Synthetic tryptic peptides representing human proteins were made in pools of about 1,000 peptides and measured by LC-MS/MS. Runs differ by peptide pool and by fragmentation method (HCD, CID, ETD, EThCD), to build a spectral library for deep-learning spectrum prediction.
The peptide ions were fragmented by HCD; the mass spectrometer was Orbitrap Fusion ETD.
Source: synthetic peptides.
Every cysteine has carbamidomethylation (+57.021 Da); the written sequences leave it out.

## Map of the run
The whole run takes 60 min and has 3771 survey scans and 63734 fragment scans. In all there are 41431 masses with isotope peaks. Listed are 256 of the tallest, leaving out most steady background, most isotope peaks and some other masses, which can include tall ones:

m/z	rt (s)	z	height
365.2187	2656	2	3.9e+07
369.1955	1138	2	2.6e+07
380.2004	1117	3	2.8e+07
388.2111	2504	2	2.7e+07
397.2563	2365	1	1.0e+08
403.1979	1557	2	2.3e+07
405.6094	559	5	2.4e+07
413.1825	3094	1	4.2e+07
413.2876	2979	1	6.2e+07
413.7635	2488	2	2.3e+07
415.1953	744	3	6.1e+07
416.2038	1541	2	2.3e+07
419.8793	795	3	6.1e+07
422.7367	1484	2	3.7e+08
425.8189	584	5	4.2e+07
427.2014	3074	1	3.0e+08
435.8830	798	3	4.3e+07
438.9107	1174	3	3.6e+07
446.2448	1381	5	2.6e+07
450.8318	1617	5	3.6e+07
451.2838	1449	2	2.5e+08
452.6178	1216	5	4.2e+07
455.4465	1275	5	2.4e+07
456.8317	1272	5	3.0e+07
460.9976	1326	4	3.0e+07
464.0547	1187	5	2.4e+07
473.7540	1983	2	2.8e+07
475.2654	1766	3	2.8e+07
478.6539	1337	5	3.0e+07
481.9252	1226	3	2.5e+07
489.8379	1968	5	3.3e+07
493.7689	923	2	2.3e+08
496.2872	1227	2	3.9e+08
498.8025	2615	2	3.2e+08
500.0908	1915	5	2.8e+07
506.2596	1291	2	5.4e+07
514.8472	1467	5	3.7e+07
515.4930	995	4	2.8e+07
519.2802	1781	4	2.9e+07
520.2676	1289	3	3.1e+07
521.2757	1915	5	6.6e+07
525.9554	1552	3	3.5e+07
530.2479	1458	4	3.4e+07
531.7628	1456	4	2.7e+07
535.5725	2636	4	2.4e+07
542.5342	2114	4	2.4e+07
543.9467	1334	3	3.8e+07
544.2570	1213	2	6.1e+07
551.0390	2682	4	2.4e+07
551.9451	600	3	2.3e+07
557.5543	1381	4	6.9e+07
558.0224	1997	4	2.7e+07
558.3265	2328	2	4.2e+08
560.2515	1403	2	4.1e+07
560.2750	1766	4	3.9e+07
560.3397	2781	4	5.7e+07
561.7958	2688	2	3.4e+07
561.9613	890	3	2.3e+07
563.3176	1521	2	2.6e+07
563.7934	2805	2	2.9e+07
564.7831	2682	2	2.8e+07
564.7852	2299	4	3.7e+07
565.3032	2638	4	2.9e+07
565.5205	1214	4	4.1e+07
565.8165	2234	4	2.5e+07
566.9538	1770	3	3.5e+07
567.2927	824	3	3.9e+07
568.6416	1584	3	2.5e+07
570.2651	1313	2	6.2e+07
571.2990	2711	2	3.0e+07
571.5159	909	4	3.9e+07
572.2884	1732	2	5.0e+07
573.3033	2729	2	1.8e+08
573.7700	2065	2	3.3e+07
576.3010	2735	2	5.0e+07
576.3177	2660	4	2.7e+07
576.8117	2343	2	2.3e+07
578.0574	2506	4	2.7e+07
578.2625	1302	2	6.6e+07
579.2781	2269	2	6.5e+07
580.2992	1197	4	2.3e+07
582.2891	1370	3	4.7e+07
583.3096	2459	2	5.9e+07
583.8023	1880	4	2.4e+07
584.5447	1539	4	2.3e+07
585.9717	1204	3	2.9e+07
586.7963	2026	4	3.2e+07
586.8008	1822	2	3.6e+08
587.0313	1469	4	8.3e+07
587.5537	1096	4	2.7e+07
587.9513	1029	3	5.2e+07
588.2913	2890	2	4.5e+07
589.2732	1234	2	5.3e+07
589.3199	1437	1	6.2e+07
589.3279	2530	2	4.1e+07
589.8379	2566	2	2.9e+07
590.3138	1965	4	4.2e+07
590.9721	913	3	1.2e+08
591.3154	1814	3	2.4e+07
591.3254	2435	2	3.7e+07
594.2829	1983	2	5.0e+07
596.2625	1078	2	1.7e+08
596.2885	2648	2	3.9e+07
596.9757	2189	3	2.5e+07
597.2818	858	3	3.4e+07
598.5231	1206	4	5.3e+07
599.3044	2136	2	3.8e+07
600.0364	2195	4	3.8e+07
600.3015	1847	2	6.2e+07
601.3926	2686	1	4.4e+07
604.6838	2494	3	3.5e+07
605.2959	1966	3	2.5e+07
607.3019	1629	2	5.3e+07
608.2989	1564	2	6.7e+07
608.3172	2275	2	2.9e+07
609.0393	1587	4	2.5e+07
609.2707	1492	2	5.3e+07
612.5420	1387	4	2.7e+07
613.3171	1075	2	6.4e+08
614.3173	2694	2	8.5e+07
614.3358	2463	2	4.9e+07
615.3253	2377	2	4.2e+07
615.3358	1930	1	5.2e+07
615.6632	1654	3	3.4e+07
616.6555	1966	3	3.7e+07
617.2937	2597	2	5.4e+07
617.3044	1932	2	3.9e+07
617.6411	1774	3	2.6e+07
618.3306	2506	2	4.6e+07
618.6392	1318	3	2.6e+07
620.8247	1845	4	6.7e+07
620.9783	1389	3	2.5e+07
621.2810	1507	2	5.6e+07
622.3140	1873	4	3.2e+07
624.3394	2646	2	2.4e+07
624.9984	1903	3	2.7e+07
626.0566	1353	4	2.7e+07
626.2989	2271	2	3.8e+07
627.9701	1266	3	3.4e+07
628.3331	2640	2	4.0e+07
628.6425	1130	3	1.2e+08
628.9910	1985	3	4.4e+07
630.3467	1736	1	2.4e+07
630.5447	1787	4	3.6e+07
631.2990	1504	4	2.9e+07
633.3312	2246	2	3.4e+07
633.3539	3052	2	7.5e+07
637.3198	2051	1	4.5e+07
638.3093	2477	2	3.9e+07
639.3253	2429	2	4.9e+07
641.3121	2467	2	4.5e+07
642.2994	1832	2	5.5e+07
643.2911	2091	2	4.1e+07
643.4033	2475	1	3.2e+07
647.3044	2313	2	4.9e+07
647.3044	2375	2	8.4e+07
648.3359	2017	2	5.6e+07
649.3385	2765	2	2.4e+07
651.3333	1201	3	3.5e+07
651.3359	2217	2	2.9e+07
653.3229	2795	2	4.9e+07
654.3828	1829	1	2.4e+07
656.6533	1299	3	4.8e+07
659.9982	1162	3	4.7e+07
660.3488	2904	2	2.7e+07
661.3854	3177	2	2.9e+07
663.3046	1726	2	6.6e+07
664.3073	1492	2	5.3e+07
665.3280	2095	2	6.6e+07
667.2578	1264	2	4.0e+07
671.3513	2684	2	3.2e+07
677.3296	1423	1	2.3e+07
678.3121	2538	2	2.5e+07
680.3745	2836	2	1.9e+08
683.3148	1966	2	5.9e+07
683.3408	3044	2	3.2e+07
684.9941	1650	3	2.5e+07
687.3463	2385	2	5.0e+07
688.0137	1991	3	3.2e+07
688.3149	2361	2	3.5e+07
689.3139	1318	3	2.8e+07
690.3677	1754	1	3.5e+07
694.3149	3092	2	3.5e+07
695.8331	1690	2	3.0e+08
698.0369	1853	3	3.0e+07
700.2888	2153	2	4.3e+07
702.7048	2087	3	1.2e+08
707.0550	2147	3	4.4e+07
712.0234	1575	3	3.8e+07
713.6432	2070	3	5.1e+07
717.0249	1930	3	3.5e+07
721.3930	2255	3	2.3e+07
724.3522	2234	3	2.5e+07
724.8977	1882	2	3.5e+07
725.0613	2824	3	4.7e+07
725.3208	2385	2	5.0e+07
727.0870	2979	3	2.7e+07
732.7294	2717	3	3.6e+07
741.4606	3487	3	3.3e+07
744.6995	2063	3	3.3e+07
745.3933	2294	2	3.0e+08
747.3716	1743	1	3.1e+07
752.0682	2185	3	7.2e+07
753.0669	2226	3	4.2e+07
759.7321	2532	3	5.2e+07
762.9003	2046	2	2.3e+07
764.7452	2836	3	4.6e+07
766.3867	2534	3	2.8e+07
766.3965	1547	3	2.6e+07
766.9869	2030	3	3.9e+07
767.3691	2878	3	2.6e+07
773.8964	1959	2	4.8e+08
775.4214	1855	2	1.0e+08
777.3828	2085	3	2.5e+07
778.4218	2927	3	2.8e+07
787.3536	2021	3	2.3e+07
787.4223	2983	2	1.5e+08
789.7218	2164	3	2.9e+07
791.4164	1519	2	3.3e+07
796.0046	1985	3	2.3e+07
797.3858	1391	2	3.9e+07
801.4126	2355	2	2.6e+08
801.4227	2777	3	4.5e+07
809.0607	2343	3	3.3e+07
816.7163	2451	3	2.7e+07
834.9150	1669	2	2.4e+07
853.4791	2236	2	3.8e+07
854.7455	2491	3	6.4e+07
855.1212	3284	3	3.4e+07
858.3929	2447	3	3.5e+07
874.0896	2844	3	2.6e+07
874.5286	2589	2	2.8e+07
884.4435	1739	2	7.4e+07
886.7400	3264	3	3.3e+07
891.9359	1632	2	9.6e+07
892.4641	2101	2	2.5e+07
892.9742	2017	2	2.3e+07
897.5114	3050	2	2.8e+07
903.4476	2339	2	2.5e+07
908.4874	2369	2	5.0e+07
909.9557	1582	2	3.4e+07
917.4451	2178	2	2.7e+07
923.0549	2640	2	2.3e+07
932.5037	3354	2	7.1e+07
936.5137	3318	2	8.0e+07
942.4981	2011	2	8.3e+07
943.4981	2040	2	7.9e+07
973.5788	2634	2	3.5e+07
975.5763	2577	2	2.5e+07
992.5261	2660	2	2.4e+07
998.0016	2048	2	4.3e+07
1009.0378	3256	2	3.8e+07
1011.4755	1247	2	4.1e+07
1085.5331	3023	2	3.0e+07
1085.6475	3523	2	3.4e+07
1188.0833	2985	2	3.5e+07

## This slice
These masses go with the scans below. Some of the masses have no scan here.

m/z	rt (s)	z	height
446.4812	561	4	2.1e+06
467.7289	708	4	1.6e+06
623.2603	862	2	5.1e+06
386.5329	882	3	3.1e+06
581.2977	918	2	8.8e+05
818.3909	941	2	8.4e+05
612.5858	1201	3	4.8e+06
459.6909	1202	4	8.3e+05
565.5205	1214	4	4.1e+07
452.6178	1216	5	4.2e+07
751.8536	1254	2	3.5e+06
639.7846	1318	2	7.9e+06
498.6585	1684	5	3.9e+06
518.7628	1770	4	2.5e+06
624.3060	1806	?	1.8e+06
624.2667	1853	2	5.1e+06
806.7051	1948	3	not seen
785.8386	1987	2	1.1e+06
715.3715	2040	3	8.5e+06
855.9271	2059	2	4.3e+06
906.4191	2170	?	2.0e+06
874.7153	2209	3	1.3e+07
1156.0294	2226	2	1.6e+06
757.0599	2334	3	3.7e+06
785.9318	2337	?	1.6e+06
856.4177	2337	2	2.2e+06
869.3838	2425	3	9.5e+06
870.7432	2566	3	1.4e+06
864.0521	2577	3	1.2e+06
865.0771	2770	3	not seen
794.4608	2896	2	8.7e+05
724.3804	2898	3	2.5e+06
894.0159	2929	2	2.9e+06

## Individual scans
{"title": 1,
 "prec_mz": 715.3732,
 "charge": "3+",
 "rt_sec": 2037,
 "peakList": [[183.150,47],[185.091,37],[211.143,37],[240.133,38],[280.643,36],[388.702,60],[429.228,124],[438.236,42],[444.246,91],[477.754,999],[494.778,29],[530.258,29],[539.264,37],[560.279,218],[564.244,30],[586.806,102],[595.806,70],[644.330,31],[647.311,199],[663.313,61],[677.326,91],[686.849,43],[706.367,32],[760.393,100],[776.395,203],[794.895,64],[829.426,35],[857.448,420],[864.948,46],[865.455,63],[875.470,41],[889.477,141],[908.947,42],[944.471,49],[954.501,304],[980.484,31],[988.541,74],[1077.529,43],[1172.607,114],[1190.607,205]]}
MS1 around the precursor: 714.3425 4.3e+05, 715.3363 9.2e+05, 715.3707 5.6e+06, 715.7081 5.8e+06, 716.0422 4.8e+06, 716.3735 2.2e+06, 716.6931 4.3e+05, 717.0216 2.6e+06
Fragment matches:
  183.150 a2+
  185.091 int(SP)
  211.143 b2+
  280.643 y5++
  388.702 b7++
  429.228 y8++
  477.754 y9++
  494.778 b9++
  560.279 y5+
  564.244 int(PEEHA)
  586.806 b11-H2O++
  595.806 b11++
  644.330 b12++
  647.311 y6+
  663.313 int(PEEHAV)
  677.326 b6+
  760.393 y7+
  776.395 b7+
  857.448 y8+
  889.477 b8+
  954.501 y9+
  988.541 b9+
  1190.607 b11+
Best candidate: LPEEHAVLVSDPPLSPSSNR - 99%

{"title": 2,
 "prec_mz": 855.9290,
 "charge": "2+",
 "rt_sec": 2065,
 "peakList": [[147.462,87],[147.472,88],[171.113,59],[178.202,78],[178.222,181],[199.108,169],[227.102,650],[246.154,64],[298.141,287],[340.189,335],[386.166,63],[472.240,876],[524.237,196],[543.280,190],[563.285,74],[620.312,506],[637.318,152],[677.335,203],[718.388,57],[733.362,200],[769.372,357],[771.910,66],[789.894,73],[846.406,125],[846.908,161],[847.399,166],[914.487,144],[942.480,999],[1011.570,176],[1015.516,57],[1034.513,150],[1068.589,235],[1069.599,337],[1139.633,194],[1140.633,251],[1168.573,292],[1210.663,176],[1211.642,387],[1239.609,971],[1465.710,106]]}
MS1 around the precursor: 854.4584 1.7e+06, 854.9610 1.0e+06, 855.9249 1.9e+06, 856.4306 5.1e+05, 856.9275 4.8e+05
Fragment matches:
  171.113 int(GL)
  199.108 int(PE-CO)
  227.102 int(PE)
  298.141 int(APE)
  340.189 int(PEL)
  472.240 y5+
  524.237 int(PEAPE)
  543.280 y6+
  563.285 int(PPAPEA)
  620.312 b6+
  637.318 int(PEAPEL)
  677.335 b7+
  733.362 b15++
  769.372 y8+
  789.894 b16++
  914.487 a10+
  942.480 b10+
  1034.513 y11+
  1168.573 b12+
  1239.609 b13+
  1465.710 b15+
Best candidate: SHPQGLGPPAPEAPELGG - 90%

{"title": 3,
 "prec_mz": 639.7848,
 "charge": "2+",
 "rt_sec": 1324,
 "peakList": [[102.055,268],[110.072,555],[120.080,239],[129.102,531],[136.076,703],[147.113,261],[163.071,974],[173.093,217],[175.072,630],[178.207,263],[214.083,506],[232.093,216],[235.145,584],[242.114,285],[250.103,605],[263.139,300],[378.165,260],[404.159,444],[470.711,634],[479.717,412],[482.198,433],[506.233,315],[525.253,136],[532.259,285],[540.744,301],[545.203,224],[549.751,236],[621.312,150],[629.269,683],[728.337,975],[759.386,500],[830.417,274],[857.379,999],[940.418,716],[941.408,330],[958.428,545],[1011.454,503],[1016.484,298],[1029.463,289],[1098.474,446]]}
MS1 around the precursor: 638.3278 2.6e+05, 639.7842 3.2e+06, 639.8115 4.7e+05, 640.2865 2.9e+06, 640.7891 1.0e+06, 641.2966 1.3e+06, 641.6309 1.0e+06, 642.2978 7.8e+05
Fragment matches:
  102.055 imm(E)
  110.072 imm(H)
  120.080 imm(F)
  163.071 y2+
  173.093 int(TA)
  175.072 int(SS)
  232.093 y3-H2O+
  250.103 y3+
  470.711 b8-H2O++
  479.717 b8++
  482.198 b4+
  506.233 b9-H2O++
  549.751 b10-H2O++
  629.269 b5+
  728.337 b6+
  857.379 b7+
  940.418 b8-H2O+
  941.408 b8-NH3+
  958.428 b8+
  1011.454 b9-H2O+
  1029.463 b9+
Best candidate: NTHEFVETASSG - 99%

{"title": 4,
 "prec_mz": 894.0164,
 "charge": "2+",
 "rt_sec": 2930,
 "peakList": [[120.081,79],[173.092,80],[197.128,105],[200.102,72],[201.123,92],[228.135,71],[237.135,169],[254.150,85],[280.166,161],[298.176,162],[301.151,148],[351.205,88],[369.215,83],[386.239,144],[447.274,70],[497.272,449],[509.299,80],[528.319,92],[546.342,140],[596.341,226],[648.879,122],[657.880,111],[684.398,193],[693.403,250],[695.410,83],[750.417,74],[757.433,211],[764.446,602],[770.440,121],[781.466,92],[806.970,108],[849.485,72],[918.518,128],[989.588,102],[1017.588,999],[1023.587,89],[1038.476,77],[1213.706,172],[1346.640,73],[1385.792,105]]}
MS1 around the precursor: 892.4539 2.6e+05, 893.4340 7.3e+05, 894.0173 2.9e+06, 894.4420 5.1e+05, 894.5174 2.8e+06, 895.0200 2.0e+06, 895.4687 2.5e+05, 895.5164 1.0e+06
Fragment matches:
  120.081 imm(F)
  173.092 int(TA)
  197.128 int(VP)
  200.102 int(AQ)
  201.123 int(VT)
  228.135 int(QV)
  237.135 b2+
  254.150 int(PGV)
  280.166 int(PVT-H2O)
  298.176 int(PVT)
  301.151 int(TAQ)
  351.205 int(PGVP)
  369.215 int(PVTA)
  447.274 b4+
  497.272 int(PVTAQ)
  509.299 b10++
  528.319 int(PLVFA)
  546.342 b5+
  596.341 int(PVTAQV)
  648.879 b13-H2O++
  657.880 b13++
  684.398 b14-H2O++
  693.403 b6+
  757.433 b15++
  764.446 b7+
  770.440 y8+
  806.970 b16++
  918.518 b9+
  989.588 a10+
  1017.588 b10+
  1023.587 y11+
  1213.706 b12+
  1385.792 b14+
Best candidate: VHPLVFAPGVPVTAQVVG - 99%

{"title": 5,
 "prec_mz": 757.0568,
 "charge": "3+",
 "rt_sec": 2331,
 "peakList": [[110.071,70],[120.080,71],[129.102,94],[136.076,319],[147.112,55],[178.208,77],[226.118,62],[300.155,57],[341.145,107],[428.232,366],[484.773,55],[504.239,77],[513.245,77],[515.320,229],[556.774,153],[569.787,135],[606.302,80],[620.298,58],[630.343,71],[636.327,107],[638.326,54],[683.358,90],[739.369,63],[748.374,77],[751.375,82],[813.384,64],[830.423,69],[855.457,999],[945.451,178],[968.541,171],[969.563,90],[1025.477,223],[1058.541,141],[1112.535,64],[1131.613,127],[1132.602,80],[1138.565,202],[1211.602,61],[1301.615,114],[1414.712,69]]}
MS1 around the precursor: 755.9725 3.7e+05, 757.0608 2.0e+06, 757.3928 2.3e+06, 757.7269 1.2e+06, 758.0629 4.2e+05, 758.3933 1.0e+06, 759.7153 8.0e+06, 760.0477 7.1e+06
Fragment matches:
  110.071 imm(H)
  129.102 y1-H2O+
  136.076 imm(Y)
  147.112 y1+
  226.118 int(PQ)
  341.145 int(PQD)
  428.232 y8++
  484.773 y9++
  504.239 b9-H2O++
  513.245 b9++
  515.320 y5+
  569.787 b10++
  630.343 y6+
  636.327 b5+
  751.375 p-NH3+++
  855.457 y8+
  968.541 y9+
  1025.477 b9+
  1131.613 y10+
  1132.602 y10+ isotope
  1138.565 b10+
  1301.615 b11+
  1414.712 b12+
Best candidate: WHAQISTSNLYLPQDPTVAK - 90%

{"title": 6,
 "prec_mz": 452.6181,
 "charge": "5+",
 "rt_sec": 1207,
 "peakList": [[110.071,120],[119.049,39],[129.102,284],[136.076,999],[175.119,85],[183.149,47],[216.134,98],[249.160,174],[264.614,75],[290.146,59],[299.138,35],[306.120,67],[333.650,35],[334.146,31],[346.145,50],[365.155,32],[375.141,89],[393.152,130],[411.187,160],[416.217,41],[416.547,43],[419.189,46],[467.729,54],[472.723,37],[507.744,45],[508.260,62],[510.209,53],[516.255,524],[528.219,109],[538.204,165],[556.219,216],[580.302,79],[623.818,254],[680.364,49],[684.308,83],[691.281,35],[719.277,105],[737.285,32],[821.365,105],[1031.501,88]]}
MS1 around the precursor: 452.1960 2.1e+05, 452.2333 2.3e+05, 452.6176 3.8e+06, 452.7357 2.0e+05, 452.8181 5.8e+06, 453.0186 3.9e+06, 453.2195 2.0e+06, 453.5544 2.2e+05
Fragment matches:
  110.071 imm(H)
  136.076 imm(Y)
  175.119 y1+
  216.134 int(SK)
  290.146 y2+
  306.120 b3-H2O+
  333.650 y5-H2O++
  334.146 y5-NH3++
  393.152 b4-H2O+
  411.187 y6++
  416.217 y10+++
  416.547 y10+++ isotope
  419.189 y3+
  467.729 y7++
  507.744 y8-NH3++
  508.260 y12+++
  516.255 y8++
  556.219 b5-H2O+
  580.302 y9++
  623.818 y10++
  680.364 y11++
  684.308 y5+
  719.277 b6-H2O+
  737.285 b6+
  821.365 y6+
  1031.501 y8+
Best candidate: EGHSYYYISKPIHQHEDR - 99%

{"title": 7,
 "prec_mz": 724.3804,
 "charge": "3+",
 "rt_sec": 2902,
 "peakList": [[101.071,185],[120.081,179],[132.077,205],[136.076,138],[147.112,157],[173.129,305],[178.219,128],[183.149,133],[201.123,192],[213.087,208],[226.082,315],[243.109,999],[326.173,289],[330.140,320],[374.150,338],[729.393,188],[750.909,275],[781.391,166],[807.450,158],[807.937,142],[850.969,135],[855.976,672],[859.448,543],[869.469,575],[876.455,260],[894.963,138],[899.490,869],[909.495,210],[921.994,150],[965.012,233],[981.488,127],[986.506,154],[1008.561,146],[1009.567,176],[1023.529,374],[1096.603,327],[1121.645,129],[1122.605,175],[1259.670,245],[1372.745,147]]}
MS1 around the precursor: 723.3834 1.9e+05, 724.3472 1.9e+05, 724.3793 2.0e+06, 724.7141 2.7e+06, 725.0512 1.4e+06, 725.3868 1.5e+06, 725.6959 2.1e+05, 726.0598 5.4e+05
Fragment matches:
  101.071 imm(Q)
  136.076 imm(Y)
  147.112 y1+
  173.129 int(SL-CO)
  201.123 int(SL)
  226.082 b2-NH3+
  243.109 b2+
  374.150 b3+
  750.909 y14++
  807.450 y15++
  850.969 y16++
  899.490 y17++
  965.012 y18++
  1009.567 y9+
  1096.603 y10+
  1259.670 y11+
  1372.745 y12+
Best candidate: NQMPSLGALYSAEHGLLLEK - 99%

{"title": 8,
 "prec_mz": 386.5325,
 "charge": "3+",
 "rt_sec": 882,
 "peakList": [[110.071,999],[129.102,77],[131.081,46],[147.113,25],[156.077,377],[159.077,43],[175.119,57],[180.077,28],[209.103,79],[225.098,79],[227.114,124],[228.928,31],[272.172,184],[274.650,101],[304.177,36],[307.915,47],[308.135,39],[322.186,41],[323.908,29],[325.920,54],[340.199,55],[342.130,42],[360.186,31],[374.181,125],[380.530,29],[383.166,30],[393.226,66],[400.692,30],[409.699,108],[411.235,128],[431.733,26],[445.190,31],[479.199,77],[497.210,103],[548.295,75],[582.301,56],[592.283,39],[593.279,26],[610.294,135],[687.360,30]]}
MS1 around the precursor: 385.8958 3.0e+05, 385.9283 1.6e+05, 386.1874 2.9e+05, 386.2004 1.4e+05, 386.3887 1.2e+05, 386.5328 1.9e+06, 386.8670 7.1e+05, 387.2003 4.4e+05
Fragment matches:
  110.071 imm(H)
  131.081 int(SA-CO)
  156.077 y1+
  159.077 int(SA)
  209.103 y2-H2O+
  225.098 b2+
  227.114 y2+
  274.650 y5++
  322.186 y3-H2O+
  340.199 y3+
  374.181 b7++
  380.530 p-H2O+++
  383.166 b4+
  393.226 y4-H2O+
  400.692 b8-H2O++
  409.699 b8++
  411.235 y4+
  431.733 y8++
  479.199 b5-H2O+
  497.210 b5+
  548.295 y5+
  582.301 a6+
  592.283 b6-H2O+
  593.279 b6-H2O+ isotope
  610.294 b6+
Best candidate: HSASNLHALAH - 99%

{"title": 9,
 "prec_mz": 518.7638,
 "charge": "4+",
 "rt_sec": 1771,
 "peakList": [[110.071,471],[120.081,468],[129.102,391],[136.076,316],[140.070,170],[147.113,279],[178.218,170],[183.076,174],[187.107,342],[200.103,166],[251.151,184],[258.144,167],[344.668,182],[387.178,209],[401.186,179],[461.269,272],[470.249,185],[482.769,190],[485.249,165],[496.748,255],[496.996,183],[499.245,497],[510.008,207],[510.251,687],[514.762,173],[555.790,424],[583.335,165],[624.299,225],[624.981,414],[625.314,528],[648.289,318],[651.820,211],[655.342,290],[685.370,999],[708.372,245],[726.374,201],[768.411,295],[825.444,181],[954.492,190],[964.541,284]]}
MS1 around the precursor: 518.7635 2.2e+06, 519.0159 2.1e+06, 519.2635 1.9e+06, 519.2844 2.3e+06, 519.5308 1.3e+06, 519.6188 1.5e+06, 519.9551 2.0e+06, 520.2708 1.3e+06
Fragment matches:
  110.071 imm(H)
  120.081 imm(F)
  129.102 y1-H2O+
  147.113 y1+
  183.076 b2-NH3+
  200.103 b2+
  258.144 y2-H2O+
  387.178 b8++
  510.251 b10++
  624.299 b12++
  624.981 y17+++
  625.314 y17+++ isotope
  655.342 y5+
  708.372 y6-H2O+
  726.374 y6+
  825.444 y7+
  954.492 y8+
Best candidate: AQGHANHGFVVEVAHLEEK - 90%

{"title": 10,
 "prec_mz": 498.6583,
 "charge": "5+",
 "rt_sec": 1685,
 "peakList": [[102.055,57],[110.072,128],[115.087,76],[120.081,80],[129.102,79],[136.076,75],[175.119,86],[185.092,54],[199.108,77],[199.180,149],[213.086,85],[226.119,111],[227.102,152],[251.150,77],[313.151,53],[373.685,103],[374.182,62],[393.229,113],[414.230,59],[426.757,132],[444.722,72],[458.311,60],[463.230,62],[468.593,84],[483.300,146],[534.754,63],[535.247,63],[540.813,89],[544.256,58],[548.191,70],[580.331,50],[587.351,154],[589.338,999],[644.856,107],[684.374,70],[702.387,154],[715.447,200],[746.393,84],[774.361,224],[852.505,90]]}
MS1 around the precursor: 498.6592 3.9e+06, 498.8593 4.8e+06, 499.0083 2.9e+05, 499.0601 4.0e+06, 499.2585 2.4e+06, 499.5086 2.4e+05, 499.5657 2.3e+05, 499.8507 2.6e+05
Fragment matches:
  102.055 imm(E)
  110.072 imm(H)
  136.076 imm(Y)
  175.119 y1+
  185.092 int(SP)
  199.108 int(PE-CO)
  213.086 int(PD)
  226.119 int(PQ)
  227.102 int(PE)
  251.150 int(LH)
  313.151 int(PQS)
  393.229 y10+++
  426.757 y7++
  458.311 y4+
  463.230 int(PDLH)
  468.593 y12+++
  483.300 y8++
  534.754 b9-H2O++
  535.247 b9-NH3++
  540.813 y9++
  548.191 int(SHCY)
  580.331 y10-H2O++
  587.351 y5+
  589.338 y10++
  644.856 y11-H2O++
  702.387 y12++
  715.447 y6+
  774.361 b6+
  852.505 y7+
Best candidate: ISHCYIPQSPEPDLHKEALVR - 99%

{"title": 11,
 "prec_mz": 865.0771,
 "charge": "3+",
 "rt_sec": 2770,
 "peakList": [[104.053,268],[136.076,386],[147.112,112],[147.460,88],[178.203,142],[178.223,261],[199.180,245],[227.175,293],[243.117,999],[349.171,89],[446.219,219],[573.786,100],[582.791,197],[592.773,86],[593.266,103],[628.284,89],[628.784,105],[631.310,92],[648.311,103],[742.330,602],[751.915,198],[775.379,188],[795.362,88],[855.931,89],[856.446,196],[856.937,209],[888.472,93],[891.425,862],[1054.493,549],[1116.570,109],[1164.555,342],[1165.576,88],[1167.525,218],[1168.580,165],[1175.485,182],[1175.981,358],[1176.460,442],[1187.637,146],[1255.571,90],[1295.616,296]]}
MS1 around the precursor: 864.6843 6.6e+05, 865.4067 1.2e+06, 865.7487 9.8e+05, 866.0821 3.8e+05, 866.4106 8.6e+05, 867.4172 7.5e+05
Fragment matches:
  104.053 imm(M)
  136.076 imm(Y)
  147.112 y1+
  446.219 y7++
  573.786 b10-H2O++
  582.791 b10++
  631.310 y5+
  648.311 b11++
  891.425 y7+
  1054.493 y8+
  1164.555 b10+
  1165.576 b10+ isotope
  1295.616 b11+
Best candidate: AYLTIHSYSQMMIYPYSYAYK - 90%

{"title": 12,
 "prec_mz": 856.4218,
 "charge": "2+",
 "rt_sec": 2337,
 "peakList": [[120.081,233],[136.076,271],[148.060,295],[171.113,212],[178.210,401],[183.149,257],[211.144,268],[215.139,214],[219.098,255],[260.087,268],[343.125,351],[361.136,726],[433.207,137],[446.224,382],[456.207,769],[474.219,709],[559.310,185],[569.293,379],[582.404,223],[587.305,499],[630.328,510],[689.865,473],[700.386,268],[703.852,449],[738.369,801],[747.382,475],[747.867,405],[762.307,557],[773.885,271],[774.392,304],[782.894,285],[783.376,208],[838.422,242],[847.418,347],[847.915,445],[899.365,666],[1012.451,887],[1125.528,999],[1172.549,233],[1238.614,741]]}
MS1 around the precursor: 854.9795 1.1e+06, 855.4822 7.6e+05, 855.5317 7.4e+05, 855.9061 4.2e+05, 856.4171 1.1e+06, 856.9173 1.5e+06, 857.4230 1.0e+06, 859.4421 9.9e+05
Fragment matches:
  120.081 imm(F)
  148.060 y1+
  215.139 int(TL)
  219.098 y2+
  260.087 b3+
  343.125 b4-H2O+
  361.136 b4+
  446.224 a5+
  456.207 b5-H2O+
  474.219 b5+
  559.310 a6+
  569.293 b6-H2O+
  587.305 b6+
  630.328 b12++
  700.386 b7+
  703.852 b13++
  738.369 b14-H2O++
  747.382 b14++
  762.307 y7+
  773.885 b15-H2O++
  774.392 b15-H2O++ isotope
  782.894 b15++
  847.418 p-H2O++
  847.915 p-NH3++
  899.365 y8+
  1012.451 y9+
  1125.528 y10+
  1238.614 y11+
Best candidate: SGDTLLLLHHGDFSAE - 99%

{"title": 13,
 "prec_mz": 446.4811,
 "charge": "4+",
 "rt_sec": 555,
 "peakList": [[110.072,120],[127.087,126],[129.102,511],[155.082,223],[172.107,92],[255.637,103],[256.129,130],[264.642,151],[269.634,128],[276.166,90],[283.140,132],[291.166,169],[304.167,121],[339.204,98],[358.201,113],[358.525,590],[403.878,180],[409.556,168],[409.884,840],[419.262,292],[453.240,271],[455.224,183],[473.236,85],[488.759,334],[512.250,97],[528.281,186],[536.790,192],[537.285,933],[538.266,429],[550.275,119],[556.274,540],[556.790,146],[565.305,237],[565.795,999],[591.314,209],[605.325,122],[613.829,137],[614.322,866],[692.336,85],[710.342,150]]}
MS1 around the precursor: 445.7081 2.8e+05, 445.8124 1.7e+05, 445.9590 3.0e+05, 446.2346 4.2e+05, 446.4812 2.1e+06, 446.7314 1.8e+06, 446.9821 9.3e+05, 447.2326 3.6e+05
Fragment matches:
  127.087 int(PG-CO)
  129.102 y1-H2O+
  155.082 int(PG)
  256.129 int(PGT)
  269.634 b6-H2O++
  283.140 b3-H2O+
  291.166 y3+
  358.525 y11+++
  409.884 y13+++
  419.262 y4+
  453.240 y9++
  455.224 b5+
  488.759 y10++
  528.281 y11-H2O++
  537.285 y11++
  538.266 b6-H2O+
  556.274 b6+
  556.790 y12-H2O++
  565.795 y12++
  591.314 y6+
  614.322 y13++
  692.336 b8-H2O+
  710.342 b8+
Best candidate: DGKPGTPGPAGEKGN[+0.9840]KGSK - 95%

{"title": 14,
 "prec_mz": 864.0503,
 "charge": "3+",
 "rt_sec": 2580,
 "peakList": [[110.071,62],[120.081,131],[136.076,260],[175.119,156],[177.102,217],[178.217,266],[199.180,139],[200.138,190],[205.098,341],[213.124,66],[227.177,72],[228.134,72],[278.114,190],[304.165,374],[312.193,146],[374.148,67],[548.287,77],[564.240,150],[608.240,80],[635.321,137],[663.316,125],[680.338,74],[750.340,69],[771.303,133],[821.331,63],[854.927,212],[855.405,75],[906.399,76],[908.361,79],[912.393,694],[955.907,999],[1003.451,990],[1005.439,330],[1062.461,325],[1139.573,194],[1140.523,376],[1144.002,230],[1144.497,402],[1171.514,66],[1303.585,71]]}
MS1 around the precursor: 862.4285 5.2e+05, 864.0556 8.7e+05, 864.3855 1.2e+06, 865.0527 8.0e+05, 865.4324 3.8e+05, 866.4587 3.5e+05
Fragment matches:
  110.071 imm(H)
  120.081 imm(F)
  136.076 imm(Y)
  175.119 y1+
  177.102 a2+
  205.098 b2+
  278.114 int(YN)
  304.165 b3+
  548.287 y4+
  564.240 b5-NH3+
  663.316 y5+
  680.338 b6+
  750.340 b7-NH3+
  821.331 int(PYMEYH)
  906.399 y8+
  912.393 y15++
  955.907 y16++
  1003.451 y9+
  1005.439 y17++
  1062.461 y18++
  1140.523 y10+
  1144.002 y19++
  1144.497 y19++ isotope
  1303.585 y11+
Best candidate: GFVYNVSPYMEYHPGGEDELMR - 99%

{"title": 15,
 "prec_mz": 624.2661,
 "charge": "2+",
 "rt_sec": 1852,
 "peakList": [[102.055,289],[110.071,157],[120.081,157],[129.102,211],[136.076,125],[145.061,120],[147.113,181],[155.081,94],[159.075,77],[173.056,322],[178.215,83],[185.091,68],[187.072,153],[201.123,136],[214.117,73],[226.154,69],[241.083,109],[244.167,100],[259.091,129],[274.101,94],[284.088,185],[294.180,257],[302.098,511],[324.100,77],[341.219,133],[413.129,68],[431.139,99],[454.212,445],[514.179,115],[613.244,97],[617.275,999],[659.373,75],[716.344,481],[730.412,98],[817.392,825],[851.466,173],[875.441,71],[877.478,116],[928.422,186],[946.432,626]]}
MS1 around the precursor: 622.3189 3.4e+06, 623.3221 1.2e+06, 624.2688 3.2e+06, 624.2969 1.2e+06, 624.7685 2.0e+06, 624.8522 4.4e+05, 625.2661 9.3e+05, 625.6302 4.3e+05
Fragment matches:
  102.055 imm(E)
  120.081 imm(F)
  129.102 y1-H2O+
  136.076 imm(Y)
  145.061 a2+
  147.113 y1+
  159.075 int(GE-CO)
  173.056 b2+
  187.072 int(GE)
  201.123 int(TV)
  241.083 int(EE-H2O)
  259.091 int(EE)
  274.101 a3+
  284.088 b3-H2O+
  294.180 y2+
  302.098 b3+
  324.100 int(YC)
  413.129 b4-H2O+
  431.139 b4+
  454.212 y3+
  514.179 b5-H2O+
  613.244 b6-H2O+
  617.275 y4+
  716.344 y5+
  817.392 y6+
  928.422 y7-H2O+
  946.432 y7+
Best candidate: DGEETVYCFK - 99%

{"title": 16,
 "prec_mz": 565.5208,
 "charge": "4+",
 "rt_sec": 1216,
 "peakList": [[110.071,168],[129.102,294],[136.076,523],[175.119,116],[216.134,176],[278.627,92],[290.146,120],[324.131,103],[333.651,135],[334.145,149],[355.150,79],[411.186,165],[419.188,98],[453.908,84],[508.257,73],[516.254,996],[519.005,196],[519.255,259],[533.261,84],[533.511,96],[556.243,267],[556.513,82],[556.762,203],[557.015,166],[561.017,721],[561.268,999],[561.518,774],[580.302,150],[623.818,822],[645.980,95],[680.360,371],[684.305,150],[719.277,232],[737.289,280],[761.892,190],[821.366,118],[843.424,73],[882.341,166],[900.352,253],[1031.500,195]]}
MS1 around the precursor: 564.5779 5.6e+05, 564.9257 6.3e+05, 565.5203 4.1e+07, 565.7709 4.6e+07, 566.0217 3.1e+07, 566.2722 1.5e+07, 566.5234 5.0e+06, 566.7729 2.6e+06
The same neutral mass as scan 6, in a different charge state and at about the same time. Recurring here: scan 6's y5+, y6+, y6++, y8+, y8++, y9++, y10++ and y11++.
Fragment matches:
  110.071 imm(H)
  136.076 imm(Y)
  175.119 y1+
  216.134 int(SK)
  278.627 y4++
  290.146 y2+
  324.131 b3+
  333.651 y5-H2O++
  334.145 y5-NH3++
  411.186 y6++
  419.188 y3+
  453.908 y11+++
  516.254 y8++
  519.005 y16++++
  519.255 y16++++ isotope
  533.261 y17++++
  533.511 y17++++ isotope
  556.243 y4+
  561.017 p-H2O++++
  561.268 p-NH3++++
  561.518 p-NH3++++ isotope
  580.302 y9++
  623.818 y10++
  645.980 y15+++
  680.360 y11++
  684.305 y5+
  719.277 b6-H2O+
  737.289 b6+
  761.892 y12++
  821.366 y6+
  843.424 y13++
  882.341 b7-H2O+
  900.352 b7+
  1031.500 y8+
Best candidate: EGHSYYYISKPIHQHEDR - 99%

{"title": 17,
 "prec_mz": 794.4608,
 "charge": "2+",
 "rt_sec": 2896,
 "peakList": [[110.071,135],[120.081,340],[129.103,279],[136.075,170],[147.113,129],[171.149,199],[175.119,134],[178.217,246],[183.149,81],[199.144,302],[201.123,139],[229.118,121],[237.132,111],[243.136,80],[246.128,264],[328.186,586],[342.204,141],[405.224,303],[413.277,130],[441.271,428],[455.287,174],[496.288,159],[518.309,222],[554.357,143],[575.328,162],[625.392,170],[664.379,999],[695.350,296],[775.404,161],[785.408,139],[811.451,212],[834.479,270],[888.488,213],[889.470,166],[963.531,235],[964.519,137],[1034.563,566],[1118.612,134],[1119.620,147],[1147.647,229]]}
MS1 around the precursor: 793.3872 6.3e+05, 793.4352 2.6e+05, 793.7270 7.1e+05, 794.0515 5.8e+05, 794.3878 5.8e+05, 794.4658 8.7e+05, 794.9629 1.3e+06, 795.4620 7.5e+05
Fragment matches:
  110.071 imm(H)
  171.149 a2+
  199.144 b2+
  201.123 int(VE-CO)
  229.118 int(VE)
  237.132 int(HV)
  243.136 y2-NH3+
  328.186 b3+
  342.204 y3-NH3+
  405.224 int(PAHV)
  413.277 a4+
  441.271 b4+
  455.287 int(VELL)
  496.288 y4+
  518.309 int(PAHVI)
  554.357 b5+
  625.392 b6+
  664.379 y6+
  811.451 b8+
  834.479 y8+
  963.531 y9+
  964.519 y9+ isotope
  1034.563 y10+
  1147.647 y11+
Best candidate: VVELLAEGIPAHVIQ - 99%

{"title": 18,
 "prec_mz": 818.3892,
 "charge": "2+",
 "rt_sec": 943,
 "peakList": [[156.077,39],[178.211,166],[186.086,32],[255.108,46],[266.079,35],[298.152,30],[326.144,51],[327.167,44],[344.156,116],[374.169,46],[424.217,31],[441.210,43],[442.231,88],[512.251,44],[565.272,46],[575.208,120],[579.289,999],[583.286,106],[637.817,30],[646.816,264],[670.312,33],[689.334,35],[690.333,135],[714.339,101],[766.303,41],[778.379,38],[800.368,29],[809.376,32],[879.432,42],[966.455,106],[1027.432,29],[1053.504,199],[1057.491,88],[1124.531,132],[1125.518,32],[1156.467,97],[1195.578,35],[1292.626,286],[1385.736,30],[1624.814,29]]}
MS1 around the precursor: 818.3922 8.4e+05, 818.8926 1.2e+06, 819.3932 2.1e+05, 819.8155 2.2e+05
Fragment matches:
  156.077 y1+
  186.086 b3+
  326.144 b5-H2O+
  327.167 int(PTQ)
  344.156 b5+
  424.217 int(QPPT)
  441.210 b6+
  512.251 b7+
  565.272 b8-H2O+
  579.289 y5+
  583.286 b8+
  637.817 y13-H2O++
  646.816 y13++
  670.312 b9+
  689.334 y6-H2O+
  690.333 y14++
  778.379 y7+
  809.376 p-H2O++
  879.432 y8+
  966.455 y9+
  1053.504 y10+
  1057.491 b13+
  1124.531 y11+
  1125.518 y11+ isotope
  1195.578 y12+
  1292.626 y13+
Best candidate: AGGASPAASSTAQPPTQH - 99%

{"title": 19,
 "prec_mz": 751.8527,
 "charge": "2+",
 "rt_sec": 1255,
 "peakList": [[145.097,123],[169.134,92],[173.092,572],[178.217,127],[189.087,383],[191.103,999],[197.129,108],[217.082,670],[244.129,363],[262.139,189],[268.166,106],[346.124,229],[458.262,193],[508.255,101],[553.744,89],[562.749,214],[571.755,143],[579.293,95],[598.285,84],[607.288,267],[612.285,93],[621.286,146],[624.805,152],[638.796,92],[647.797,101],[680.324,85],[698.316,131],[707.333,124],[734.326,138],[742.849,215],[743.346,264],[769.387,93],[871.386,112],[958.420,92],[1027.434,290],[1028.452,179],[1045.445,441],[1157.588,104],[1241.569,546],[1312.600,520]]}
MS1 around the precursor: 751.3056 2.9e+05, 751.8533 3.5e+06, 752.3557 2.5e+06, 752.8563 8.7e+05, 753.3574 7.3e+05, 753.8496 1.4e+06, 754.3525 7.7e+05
Fragment matches:
  169.134 int(PV-CO)
  173.092 y2-H2O+
  189.087 a2+
  191.103 y2+
  197.129 int(PV)
  217.082 b2+
  244.129 y3-H2O+
  262.139 y3+
  268.166 int(PVA)
  346.124 b3+
  458.262 y5+
  562.749 b11-H2O++
  571.755 b11++
  579.293 y12++
  612.285 b12-H2O++
  621.286 b12++
  647.797 b13-H2O++
  698.316 b14-H2O++
  707.333 b14++
  734.326 b7+
  742.849 p-H2O++
  743.346 p-NH3++
  769.387 y8+
  871.386 b8+
  958.420 b9+
  1027.434 b10-H2O+
  1028.452 b10-H2O+ isotope
  1045.445 b10+
  1157.588 y12+
  1241.569 b12+
  1312.600 b13+
Best candidate: SEESTTVHSSPVATA - 99%

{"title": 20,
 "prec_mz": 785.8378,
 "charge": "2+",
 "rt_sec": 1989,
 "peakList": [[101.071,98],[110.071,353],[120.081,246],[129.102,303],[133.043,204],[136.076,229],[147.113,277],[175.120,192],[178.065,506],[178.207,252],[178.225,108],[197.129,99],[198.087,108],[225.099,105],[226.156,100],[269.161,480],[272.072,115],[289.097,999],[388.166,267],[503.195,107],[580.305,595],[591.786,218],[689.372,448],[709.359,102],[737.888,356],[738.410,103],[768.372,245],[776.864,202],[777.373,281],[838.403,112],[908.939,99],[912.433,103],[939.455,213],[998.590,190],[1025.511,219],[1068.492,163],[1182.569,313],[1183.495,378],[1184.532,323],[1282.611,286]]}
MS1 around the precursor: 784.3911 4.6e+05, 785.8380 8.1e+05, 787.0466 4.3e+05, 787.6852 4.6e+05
Fragment matches:
  101.071 imm(Q)
  110.071 imm(H)
  133.043 a1+
  269.161 y2+
  272.072 b2-NH3+
  289.097 b2+
  388.166 b3+
  503.195 b4+
  580.305 y5+
  709.359 y6+
  776.864 p-H2O++
  777.373 p-H2O++ isotope
  838.403 y7+
  939.455 y8+
  1068.492 y9+
  1183.495 y10+
  1282.611 y11+
Best candidate: CQVDETEEPDVHL - 99%

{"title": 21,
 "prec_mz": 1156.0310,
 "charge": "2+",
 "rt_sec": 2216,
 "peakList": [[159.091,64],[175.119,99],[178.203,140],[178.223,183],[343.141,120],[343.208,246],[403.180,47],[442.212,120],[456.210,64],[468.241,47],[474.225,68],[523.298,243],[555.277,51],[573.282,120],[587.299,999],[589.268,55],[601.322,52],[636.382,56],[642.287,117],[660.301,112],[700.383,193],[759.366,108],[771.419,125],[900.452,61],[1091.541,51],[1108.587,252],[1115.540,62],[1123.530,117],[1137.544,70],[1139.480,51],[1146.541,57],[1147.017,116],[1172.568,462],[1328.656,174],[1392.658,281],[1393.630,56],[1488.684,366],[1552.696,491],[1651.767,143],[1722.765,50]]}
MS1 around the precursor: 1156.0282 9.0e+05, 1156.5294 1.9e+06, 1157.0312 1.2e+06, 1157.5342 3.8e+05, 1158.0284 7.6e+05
Fragment matches:
  159.091 imm(W)
  343.141 b3-H2O+
  343.208 y3+
  403.180 int(SSVE)
  442.212 b4-H2O+
  523.298 y5-CH4SO+
  587.299 y5+
  589.268 b5+
  636.382 y6-CH4SO+
  642.287 b6-H2O+
  660.301 b6+
  700.383 y6+
  759.366 b7+
  771.419 y7+
  900.452 y8+
  1108.587 y11-CH4SO+
  1115.540 y10+
  1139.480 b10+
  1147.017 p-H2O++
  1172.568 y11+
  1328.656 y13-CH4SO+
  1392.658 y13+
  1488.684 y14-CH4SO+
  1552.696 y14+
  1651.767 y15+
  1722.765 y16+
Best candidate: WSSVEAVCGYGSQEALPM[+15.9949]RPA - 99%

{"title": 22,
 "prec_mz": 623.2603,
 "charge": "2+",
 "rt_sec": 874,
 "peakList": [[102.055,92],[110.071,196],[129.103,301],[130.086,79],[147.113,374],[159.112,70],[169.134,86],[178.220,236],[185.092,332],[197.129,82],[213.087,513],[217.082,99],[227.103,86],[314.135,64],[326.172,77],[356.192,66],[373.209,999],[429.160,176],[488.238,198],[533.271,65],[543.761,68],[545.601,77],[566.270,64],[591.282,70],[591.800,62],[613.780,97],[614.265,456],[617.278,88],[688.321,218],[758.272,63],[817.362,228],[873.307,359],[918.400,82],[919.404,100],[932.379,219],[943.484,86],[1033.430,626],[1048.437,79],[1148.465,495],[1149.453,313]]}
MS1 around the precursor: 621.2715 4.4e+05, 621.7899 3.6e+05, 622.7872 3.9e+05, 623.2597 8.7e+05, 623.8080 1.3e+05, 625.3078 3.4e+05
Fragment matches:
  102.055 imm(E)
  129.103 y1-H2O+
  130.086 y1-NH3+
  147.113 y1+
  185.092 a2+
  213.087 b2+
  217.082 int(DT)
  227.103 int(PE)
  314.135 b3+
  373.209 y3+
  429.160 b4+
  488.238 y4+
  614.265 p-H2O++
  617.278 y5+
  688.321 y6+
  758.272 b7+
  817.362 y7+
  873.307 b8+
  932.379 y8+
  1033.430 y9+
  1148.465 y10+
  1149.453 y10+ isotope
Best candidate: PDTDEAEDPEK - 99%

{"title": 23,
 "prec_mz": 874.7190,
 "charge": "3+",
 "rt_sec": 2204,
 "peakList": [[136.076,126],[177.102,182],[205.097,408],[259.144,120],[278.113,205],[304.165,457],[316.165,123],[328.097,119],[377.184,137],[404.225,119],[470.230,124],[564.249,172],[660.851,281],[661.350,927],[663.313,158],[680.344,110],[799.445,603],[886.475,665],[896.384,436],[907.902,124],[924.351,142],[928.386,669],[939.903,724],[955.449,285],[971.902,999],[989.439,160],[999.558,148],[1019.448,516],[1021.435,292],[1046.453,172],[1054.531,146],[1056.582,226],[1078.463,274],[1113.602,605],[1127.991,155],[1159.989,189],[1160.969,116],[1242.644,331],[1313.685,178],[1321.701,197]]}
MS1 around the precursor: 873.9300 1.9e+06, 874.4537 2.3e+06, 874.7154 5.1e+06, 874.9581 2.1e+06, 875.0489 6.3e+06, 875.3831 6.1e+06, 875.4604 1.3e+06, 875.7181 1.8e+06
Relative to scan 14, this peptide measures about 32.01 Da heavier. The peaks in common include that scan's b2+, b3+ and b6+. Moved by the same mass, divided by the ion's charge: scan 14's y15++ to 928.386, y16++ to 971.902, y17++ to 1021.435, y18++ to 1078.463, y19++ to 1159.989.
Fragment matches:
  136.076 imm(Y)
  177.102 a2+
  205.097 b2+
  304.165 b3+
  377.184 int(VYN)
  564.249 b5-NH3+
  663.313 b6-NH3+
  680.344 b6+
  896.384 y15-CH4SO++
  907.902 b16++
  928.386 y15++
  939.903 y16-CH4SO++
  955.449 y9-CH4SO+
  971.902 y16++
  989.439 y17-CH4SO++
  1019.448 y9+
  1021.435 y17++
  1046.453 y18-CH4SO++
  1078.463 y18++
  1127.991 y19-CH4SO++
  1159.989 y19++
Best candidate: GFVYNVSPYM[+15.9949]EYHPGGEDELM[+15.9949]R - 85%

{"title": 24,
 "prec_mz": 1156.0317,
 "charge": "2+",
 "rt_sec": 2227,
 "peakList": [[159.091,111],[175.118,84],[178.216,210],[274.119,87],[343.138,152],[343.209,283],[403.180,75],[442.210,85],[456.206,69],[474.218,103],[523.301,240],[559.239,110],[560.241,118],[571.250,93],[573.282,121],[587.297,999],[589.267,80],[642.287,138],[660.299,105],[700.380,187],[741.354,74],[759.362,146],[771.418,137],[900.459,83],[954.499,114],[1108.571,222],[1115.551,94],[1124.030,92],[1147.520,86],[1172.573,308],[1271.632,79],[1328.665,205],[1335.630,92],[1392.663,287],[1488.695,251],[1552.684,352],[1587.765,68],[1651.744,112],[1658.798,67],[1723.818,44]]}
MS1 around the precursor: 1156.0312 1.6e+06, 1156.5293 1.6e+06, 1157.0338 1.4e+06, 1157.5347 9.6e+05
The same precursor as scan 21 and at about the same time. The peaks in common include that scan's y6+, y7+, y8+, y10+, y11+, y13+, y14+ and y15+.
Fragment matches:
  159.091 imm(W)
  274.119 b2+
  343.138 b3-H2O+
  343.209 y3+
  403.180 int(SSVE)
  442.210 b4-H2O+
  523.301 y5-CH4SO+
  571.250 b5-H2O+
  587.297 y5+
  589.267 b5+
  642.287 b6-H2O+
  660.299 b6+
  700.380 y6+
  741.354 b7-H2O+
  759.362 b7+
  771.418 y7+
  900.459 y8+
  1108.571 y11-CH4SO+
  1115.551 y10+
  1124.030 p-CH4SO++
  1147.520 p-NH3++
  1172.573 y11+
  1271.632 y12-CH4SO+
  1328.665 y13-CH4SO+
  1335.630 y12+
  1392.663 y13+
  1488.695 y14-CH4SO+
  1552.684 y14+
  1587.765 y15-CH4SO+
  1651.744 y15+
  1658.798 y16-CH4SO+
Best candidate: WSSVEAVCGYGSQEALPM[+15.9949]RPA - 98%

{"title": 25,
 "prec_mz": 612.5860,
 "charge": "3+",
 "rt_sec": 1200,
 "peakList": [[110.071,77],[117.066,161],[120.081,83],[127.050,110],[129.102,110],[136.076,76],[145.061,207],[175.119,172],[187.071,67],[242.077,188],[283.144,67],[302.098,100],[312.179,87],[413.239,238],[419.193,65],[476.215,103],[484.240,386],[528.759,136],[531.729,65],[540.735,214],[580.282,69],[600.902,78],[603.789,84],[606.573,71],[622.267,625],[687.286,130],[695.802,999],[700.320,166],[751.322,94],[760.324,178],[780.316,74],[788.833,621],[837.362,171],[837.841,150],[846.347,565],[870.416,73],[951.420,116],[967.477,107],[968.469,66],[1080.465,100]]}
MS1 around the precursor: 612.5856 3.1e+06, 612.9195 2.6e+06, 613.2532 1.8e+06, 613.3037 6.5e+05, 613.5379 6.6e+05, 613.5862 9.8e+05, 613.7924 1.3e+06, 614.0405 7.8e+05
Fragment matches:
  110.071 imm(H)
  117.066 a2+
  120.081 imm(F)
  127.050 b2-H2O+
  136.076 imm(Y)
  145.061 b2+
  175.119 y1+
  187.071 int(GE)
  242.077 b3-H2O+
  302.098 int(DGE)
  312.179 y2+
  419.193 y6++
  476.215 y7++
  531.729 y8-H2O++
  540.735 y8++
  622.267 y9++
  687.286 y10-NH3++
  695.802 y10++
  700.320 y5+
  751.322 y11-H2O++
  760.324 y11++
  780.316 y12-NH3++
  788.833 y12++
  837.841 y13-NH3++
  846.347 y13++
  951.420 y7+
  1080.465 y8+
Best candidate: GSDGEFYENHCEVHR - 99%

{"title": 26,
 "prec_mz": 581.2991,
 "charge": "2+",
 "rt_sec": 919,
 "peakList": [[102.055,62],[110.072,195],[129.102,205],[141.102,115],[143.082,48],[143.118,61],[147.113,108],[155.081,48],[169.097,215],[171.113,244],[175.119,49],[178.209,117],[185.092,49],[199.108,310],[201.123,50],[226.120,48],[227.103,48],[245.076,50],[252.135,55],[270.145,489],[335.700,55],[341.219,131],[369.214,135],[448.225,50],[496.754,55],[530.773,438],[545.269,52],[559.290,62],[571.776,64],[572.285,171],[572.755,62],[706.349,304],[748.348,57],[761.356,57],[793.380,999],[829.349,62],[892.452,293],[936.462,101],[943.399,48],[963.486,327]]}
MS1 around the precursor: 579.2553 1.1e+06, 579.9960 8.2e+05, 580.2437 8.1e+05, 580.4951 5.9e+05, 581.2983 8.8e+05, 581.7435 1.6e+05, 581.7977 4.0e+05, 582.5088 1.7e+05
Fragment matches:
  141.102 int(PA-CO)
  169.097 int(PA)
  171.113 a2+
  175.119 y1+
  199.108 b2+
  252.135 b3-H2O+
  270.145 b3+
  341.219 a4+
  369.214 b4+
  530.773 y11++
  545.269 y5-NH3+
  706.349 y7+
  793.380 y8+
  892.452 y9+
  963.486 y10+
Best candidate: TPAVSGSNSVSR - 99%

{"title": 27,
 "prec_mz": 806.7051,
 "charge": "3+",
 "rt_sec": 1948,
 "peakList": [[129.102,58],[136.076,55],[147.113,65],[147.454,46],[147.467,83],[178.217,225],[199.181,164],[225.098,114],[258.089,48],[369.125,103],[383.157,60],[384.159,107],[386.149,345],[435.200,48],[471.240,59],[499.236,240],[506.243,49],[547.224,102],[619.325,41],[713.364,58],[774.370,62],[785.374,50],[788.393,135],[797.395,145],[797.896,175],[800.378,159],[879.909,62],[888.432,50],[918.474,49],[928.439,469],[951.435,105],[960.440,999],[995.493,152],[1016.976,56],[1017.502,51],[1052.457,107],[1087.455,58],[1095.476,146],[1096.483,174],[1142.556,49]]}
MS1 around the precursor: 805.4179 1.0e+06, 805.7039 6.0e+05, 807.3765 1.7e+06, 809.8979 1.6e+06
Fragment matches:
  129.102 y1-H2O+
  136.076 imm(Y)
  147.113 y1+
  225.098 int(SH)
  258.089 b2+
  369.125 b3-NH3+
  386.149 b3+
  435.200 y3+
  471.240 a4+
  499.236 b4+
  506.243 y4+
  619.325 y5+
  785.374 p-CH4SO+++
  918.474 y8+
  928.439 y18-CH4SO++
  951.435 y18-H2O++
  960.440 y18++
  1016.976 y19++
  1095.476 b11-H2O+
  1096.483 b11-H2O+ isotope
  1142.556 y10+
Best candidate: CPQLPGGGAQM[+15.9949]YSHGIELACQK - 90%

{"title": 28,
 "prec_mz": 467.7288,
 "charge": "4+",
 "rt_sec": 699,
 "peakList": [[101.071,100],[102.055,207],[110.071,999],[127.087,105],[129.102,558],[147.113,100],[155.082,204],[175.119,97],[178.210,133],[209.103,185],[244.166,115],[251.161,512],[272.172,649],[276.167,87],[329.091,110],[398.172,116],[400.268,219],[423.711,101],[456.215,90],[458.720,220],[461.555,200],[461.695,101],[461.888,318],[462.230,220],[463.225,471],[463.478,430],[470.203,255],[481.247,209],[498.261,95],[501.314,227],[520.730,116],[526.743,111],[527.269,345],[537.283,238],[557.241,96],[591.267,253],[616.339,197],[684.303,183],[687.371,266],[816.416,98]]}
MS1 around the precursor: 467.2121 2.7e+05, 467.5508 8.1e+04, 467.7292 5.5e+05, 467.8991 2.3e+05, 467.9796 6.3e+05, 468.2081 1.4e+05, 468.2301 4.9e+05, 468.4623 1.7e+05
Fragment matches:
  102.055 imm(E)
  110.071 imm(H)
  175.119 y1+
  251.161 y4++
  272.172 y2+
  398.172 b8++
  400.268 y3+
  463.225 p-H2O++++
  463.478 p-NH3++++
  470.203 b5+
  501.314 y4+
  526.743 b11++
  537.283 y10++
  557.241 b6+
  591.267 b12++
  616.339 y5+
  684.303 b14++
  687.371 y6+
  816.416 y7+
Best candidate: ASHSSSHTSGIEADTKPR - 99%

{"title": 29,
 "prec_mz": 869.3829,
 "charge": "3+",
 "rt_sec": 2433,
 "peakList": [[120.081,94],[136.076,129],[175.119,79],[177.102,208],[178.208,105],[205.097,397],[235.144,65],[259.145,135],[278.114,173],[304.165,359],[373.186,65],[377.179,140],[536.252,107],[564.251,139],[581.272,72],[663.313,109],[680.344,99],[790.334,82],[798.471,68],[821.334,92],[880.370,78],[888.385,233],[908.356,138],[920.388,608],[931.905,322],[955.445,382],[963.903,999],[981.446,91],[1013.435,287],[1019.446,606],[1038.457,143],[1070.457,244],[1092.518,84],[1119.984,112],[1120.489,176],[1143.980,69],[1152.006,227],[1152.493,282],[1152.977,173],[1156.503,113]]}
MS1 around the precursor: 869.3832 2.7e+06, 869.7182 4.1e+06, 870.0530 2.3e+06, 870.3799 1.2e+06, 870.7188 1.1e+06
Against scan 23, the neutral mass is about 16.01 Da lighter. The peaks in common include that scan's b2+, b3+, b6+ and y9+. Shifted by that mass, divided by the ion's charge: scan 23's y15++ to 920.388, y16++ to 963.903, y17++ to 1013.435, y18++ to 1070.457.
Fragment matches:
  120.081 imm(F)
  136.076 imm(Y)
  175.119 y1+
  177.102 a2+
  205.097 b2+
  278.114 int(YN)
  304.165 b3+
  377.179 int(VYN)
  564.251 b5-NH3+
  581.272 b5+
  663.313 b6-NH3+
  680.344 b6+
  790.334 y13++
  821.334 int(PYMEYH)
  888.385 y15-CH4SO++
  920.388 y15++
  931.905 y16-CH4SO++
  955.445 y9-CH4SO+
  963.903 y16++
  981.446 y17-CH4SO++
  1013.435 y17++
  1019.446 y9+
  1038.457 y18-CH4SO++
  1070.457 y18++
  1092.518 y10-CH4SO+
  1156.503 y10+
Best candidate: GFVYNVSPYMEYHPGGEDELM[+15.9949]R - 85%

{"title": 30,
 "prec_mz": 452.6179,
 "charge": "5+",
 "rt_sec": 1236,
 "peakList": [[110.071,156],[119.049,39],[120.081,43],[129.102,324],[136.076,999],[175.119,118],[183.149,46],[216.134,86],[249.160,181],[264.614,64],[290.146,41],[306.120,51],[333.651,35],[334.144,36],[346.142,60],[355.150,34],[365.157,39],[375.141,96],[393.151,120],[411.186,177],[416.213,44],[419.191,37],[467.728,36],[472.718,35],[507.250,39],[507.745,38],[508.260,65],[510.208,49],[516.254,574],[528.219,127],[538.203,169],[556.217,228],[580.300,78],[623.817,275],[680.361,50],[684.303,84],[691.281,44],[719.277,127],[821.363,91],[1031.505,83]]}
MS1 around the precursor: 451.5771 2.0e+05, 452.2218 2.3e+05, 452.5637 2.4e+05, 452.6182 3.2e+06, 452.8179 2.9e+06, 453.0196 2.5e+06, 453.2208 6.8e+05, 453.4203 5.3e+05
Same neutral mass as scan 16, at another charge and at about the same time. The peaks in common include scan 16's y5+, y6+, y6++, y8+, y8++, y9++, y10++ and y11++.
Fragment matches:
  110.071 imm(H)
  136.076 imm(Y)
  175.119 y1+
  216.134 int(SK)
  290.146 y2+
  306.120 b3-H2O+
  333.651 y5-H2O++
  334.144 y5-NH3++
  393.151 b4-H2O+
  411.186 y6++
  416.213 y10+++
  419.191 y3+
  467.728 y7++
  507.250 y8-H2O++
  507.745 y8-NH3++
  508.260 y12+++
  516.254 y8++
  556.217 b5-H2O+
  580.300 y9++
  623.817 y10++
  680.361 y11++
  684.303 y5+
  719.277 b6-H2O+
  821.363 y6+
  1031.505 y8+
Best candidate: EGHSYYYISKPIHQHEDR - 99%

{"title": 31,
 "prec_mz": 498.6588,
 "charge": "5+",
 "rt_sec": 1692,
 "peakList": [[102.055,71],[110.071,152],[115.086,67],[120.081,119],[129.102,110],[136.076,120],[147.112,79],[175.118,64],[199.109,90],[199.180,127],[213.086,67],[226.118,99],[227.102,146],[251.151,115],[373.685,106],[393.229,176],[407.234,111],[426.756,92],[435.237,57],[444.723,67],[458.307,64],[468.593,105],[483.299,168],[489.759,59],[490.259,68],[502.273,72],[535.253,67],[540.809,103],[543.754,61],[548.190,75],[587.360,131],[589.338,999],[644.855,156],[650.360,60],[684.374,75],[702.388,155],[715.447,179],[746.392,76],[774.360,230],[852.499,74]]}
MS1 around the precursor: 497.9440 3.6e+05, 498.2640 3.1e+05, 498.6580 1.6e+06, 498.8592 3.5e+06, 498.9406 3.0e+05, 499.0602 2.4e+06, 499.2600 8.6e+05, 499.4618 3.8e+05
Same precursor as scan 10 and at about the same time. The peaks in common include that scan's y7+, y7++, y8++, y9++, y10++, y10+++, y12++ and y12+++.
Fragment matches:
  102.055 imm(E)
  110.071 imm(H)
  136.076 imm(Y)
  175.118 y1+
  199.109 int(PE-CO)
  213.086 int(PD)
  226.118 int(PQ)
  227.102 int(PE)
  251.151 int(LH)
  393.229 y10+++
  426.756 y7++
  458.307 y4+
  468.593 y12+++
  483.299 y8++
  502.273 int(YIPQ)
  540.809 y9++
  543.754 b9++
  548.190 int(SHCY)
  587.360 y5+
  589.338 y10++
  644.855 y11-H2O++
  702.388 y12++
  715.447 y6+
  774.360 b6+
  852.499 y7+
Best candidate: ISHCYIPQSPEPDLHKEALVR - 99%

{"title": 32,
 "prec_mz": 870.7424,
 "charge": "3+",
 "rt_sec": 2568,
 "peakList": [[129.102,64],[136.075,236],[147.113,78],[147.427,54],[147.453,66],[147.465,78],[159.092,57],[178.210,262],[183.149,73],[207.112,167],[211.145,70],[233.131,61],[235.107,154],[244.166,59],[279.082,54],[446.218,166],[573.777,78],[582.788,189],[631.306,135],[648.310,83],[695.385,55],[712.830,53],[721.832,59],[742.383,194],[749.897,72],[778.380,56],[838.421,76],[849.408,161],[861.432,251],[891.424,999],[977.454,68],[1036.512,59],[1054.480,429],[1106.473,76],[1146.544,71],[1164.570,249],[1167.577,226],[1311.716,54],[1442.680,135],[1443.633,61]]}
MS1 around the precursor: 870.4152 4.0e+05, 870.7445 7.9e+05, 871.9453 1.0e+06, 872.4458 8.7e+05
Fragment matches:
  129.102 y1-H2O+
  136.075 imm(Y)
  147.113 y1+
  207.112 a2+
  235.107 b2+
  279.082 int(MM[+15.9949])
  446.218 y7++
  573.777 b10-H2O++
  582.788 b10++
  631.306 y5+
  648.310 b11++
  712.830 b12-H2O++
  721.832 b12++
  778.380 b13++
  891.424 y7+
  1036.512 b9+
  1054.480 y8+
  1106.473 b18-NH3++
  1146.544 b10-H2O+
  1164.570 b10+
  1167.577 y9+
Best candidate: AYLTIHSYSQMM[+15.9949]IYPYSYAYK with an M+1 precursor - 85%; AYLTIHSYSQM[+15.9949]MIYPYSYAYK with an M+1 precursor - 5%
The doubt is over which residue is modified.

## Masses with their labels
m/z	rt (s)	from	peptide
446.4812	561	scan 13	DGKPGTPGPAGEKGN[+0.9840]KGSK
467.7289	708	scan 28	ASHSSSHTSGIEADTKPR
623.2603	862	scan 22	PDTDEAEDPEK
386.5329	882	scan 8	HSASNLHALAH
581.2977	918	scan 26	TPAVSGSNSVSR
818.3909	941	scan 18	AGGASPAASSTAQPPTQH
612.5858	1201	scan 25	GSDGEFYENHCEVHR
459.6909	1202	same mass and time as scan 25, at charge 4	GSDGEFYENHCEVHR
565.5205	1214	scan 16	EGHSYYYISKPIHQHEDR
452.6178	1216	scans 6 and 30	EGHSYYYISKPIHQHEDR
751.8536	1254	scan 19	SEESTTVHSSPVATA
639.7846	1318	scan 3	NTHEFVETASSG
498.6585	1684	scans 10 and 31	ISHCYIPQSPEPDLHKEALVR
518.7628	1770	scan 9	AQGHANHGFVVEVAHLEEK
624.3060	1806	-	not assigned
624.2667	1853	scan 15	DGEETVYCFK
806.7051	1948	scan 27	CPQLPGGGAQM[+15.9949]YSHGIELACQK
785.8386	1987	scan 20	CQVDETEEPDVHL
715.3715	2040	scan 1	LPEEHAVLVSDPPLSPSSNR
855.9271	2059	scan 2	SHPQGLGPPAPEAPELGG
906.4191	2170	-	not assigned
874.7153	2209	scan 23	GFVYNVSPYM[+15.9949]EYHPGGEDELM[+15.9949]R
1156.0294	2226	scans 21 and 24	WSSVEAVCGYGSQEALPM[+15.9949]RPA
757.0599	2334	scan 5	WHAQISTSNLYLPQDPTVAK
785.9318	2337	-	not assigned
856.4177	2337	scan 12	SGDTLLLLHHGDFSAE
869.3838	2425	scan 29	GFVYNVSPYMEYHPGGEDELM[+15.9949]R
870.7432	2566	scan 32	AYLTIHSYSQMM[+15.9949]IYPYSYAYK with an M+1 precursor (site uncertain)
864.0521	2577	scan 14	GFVYNVSPYMEYHPGGEDELMR
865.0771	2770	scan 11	AYLTIHSYSQMMIYPYSYAYK
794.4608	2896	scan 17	VVELLAEGIPAHVIQ
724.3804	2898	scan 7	NQMPSLGALYSAEHGLLLEK
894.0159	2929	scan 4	VHPLVFAPGVPVTAQVVG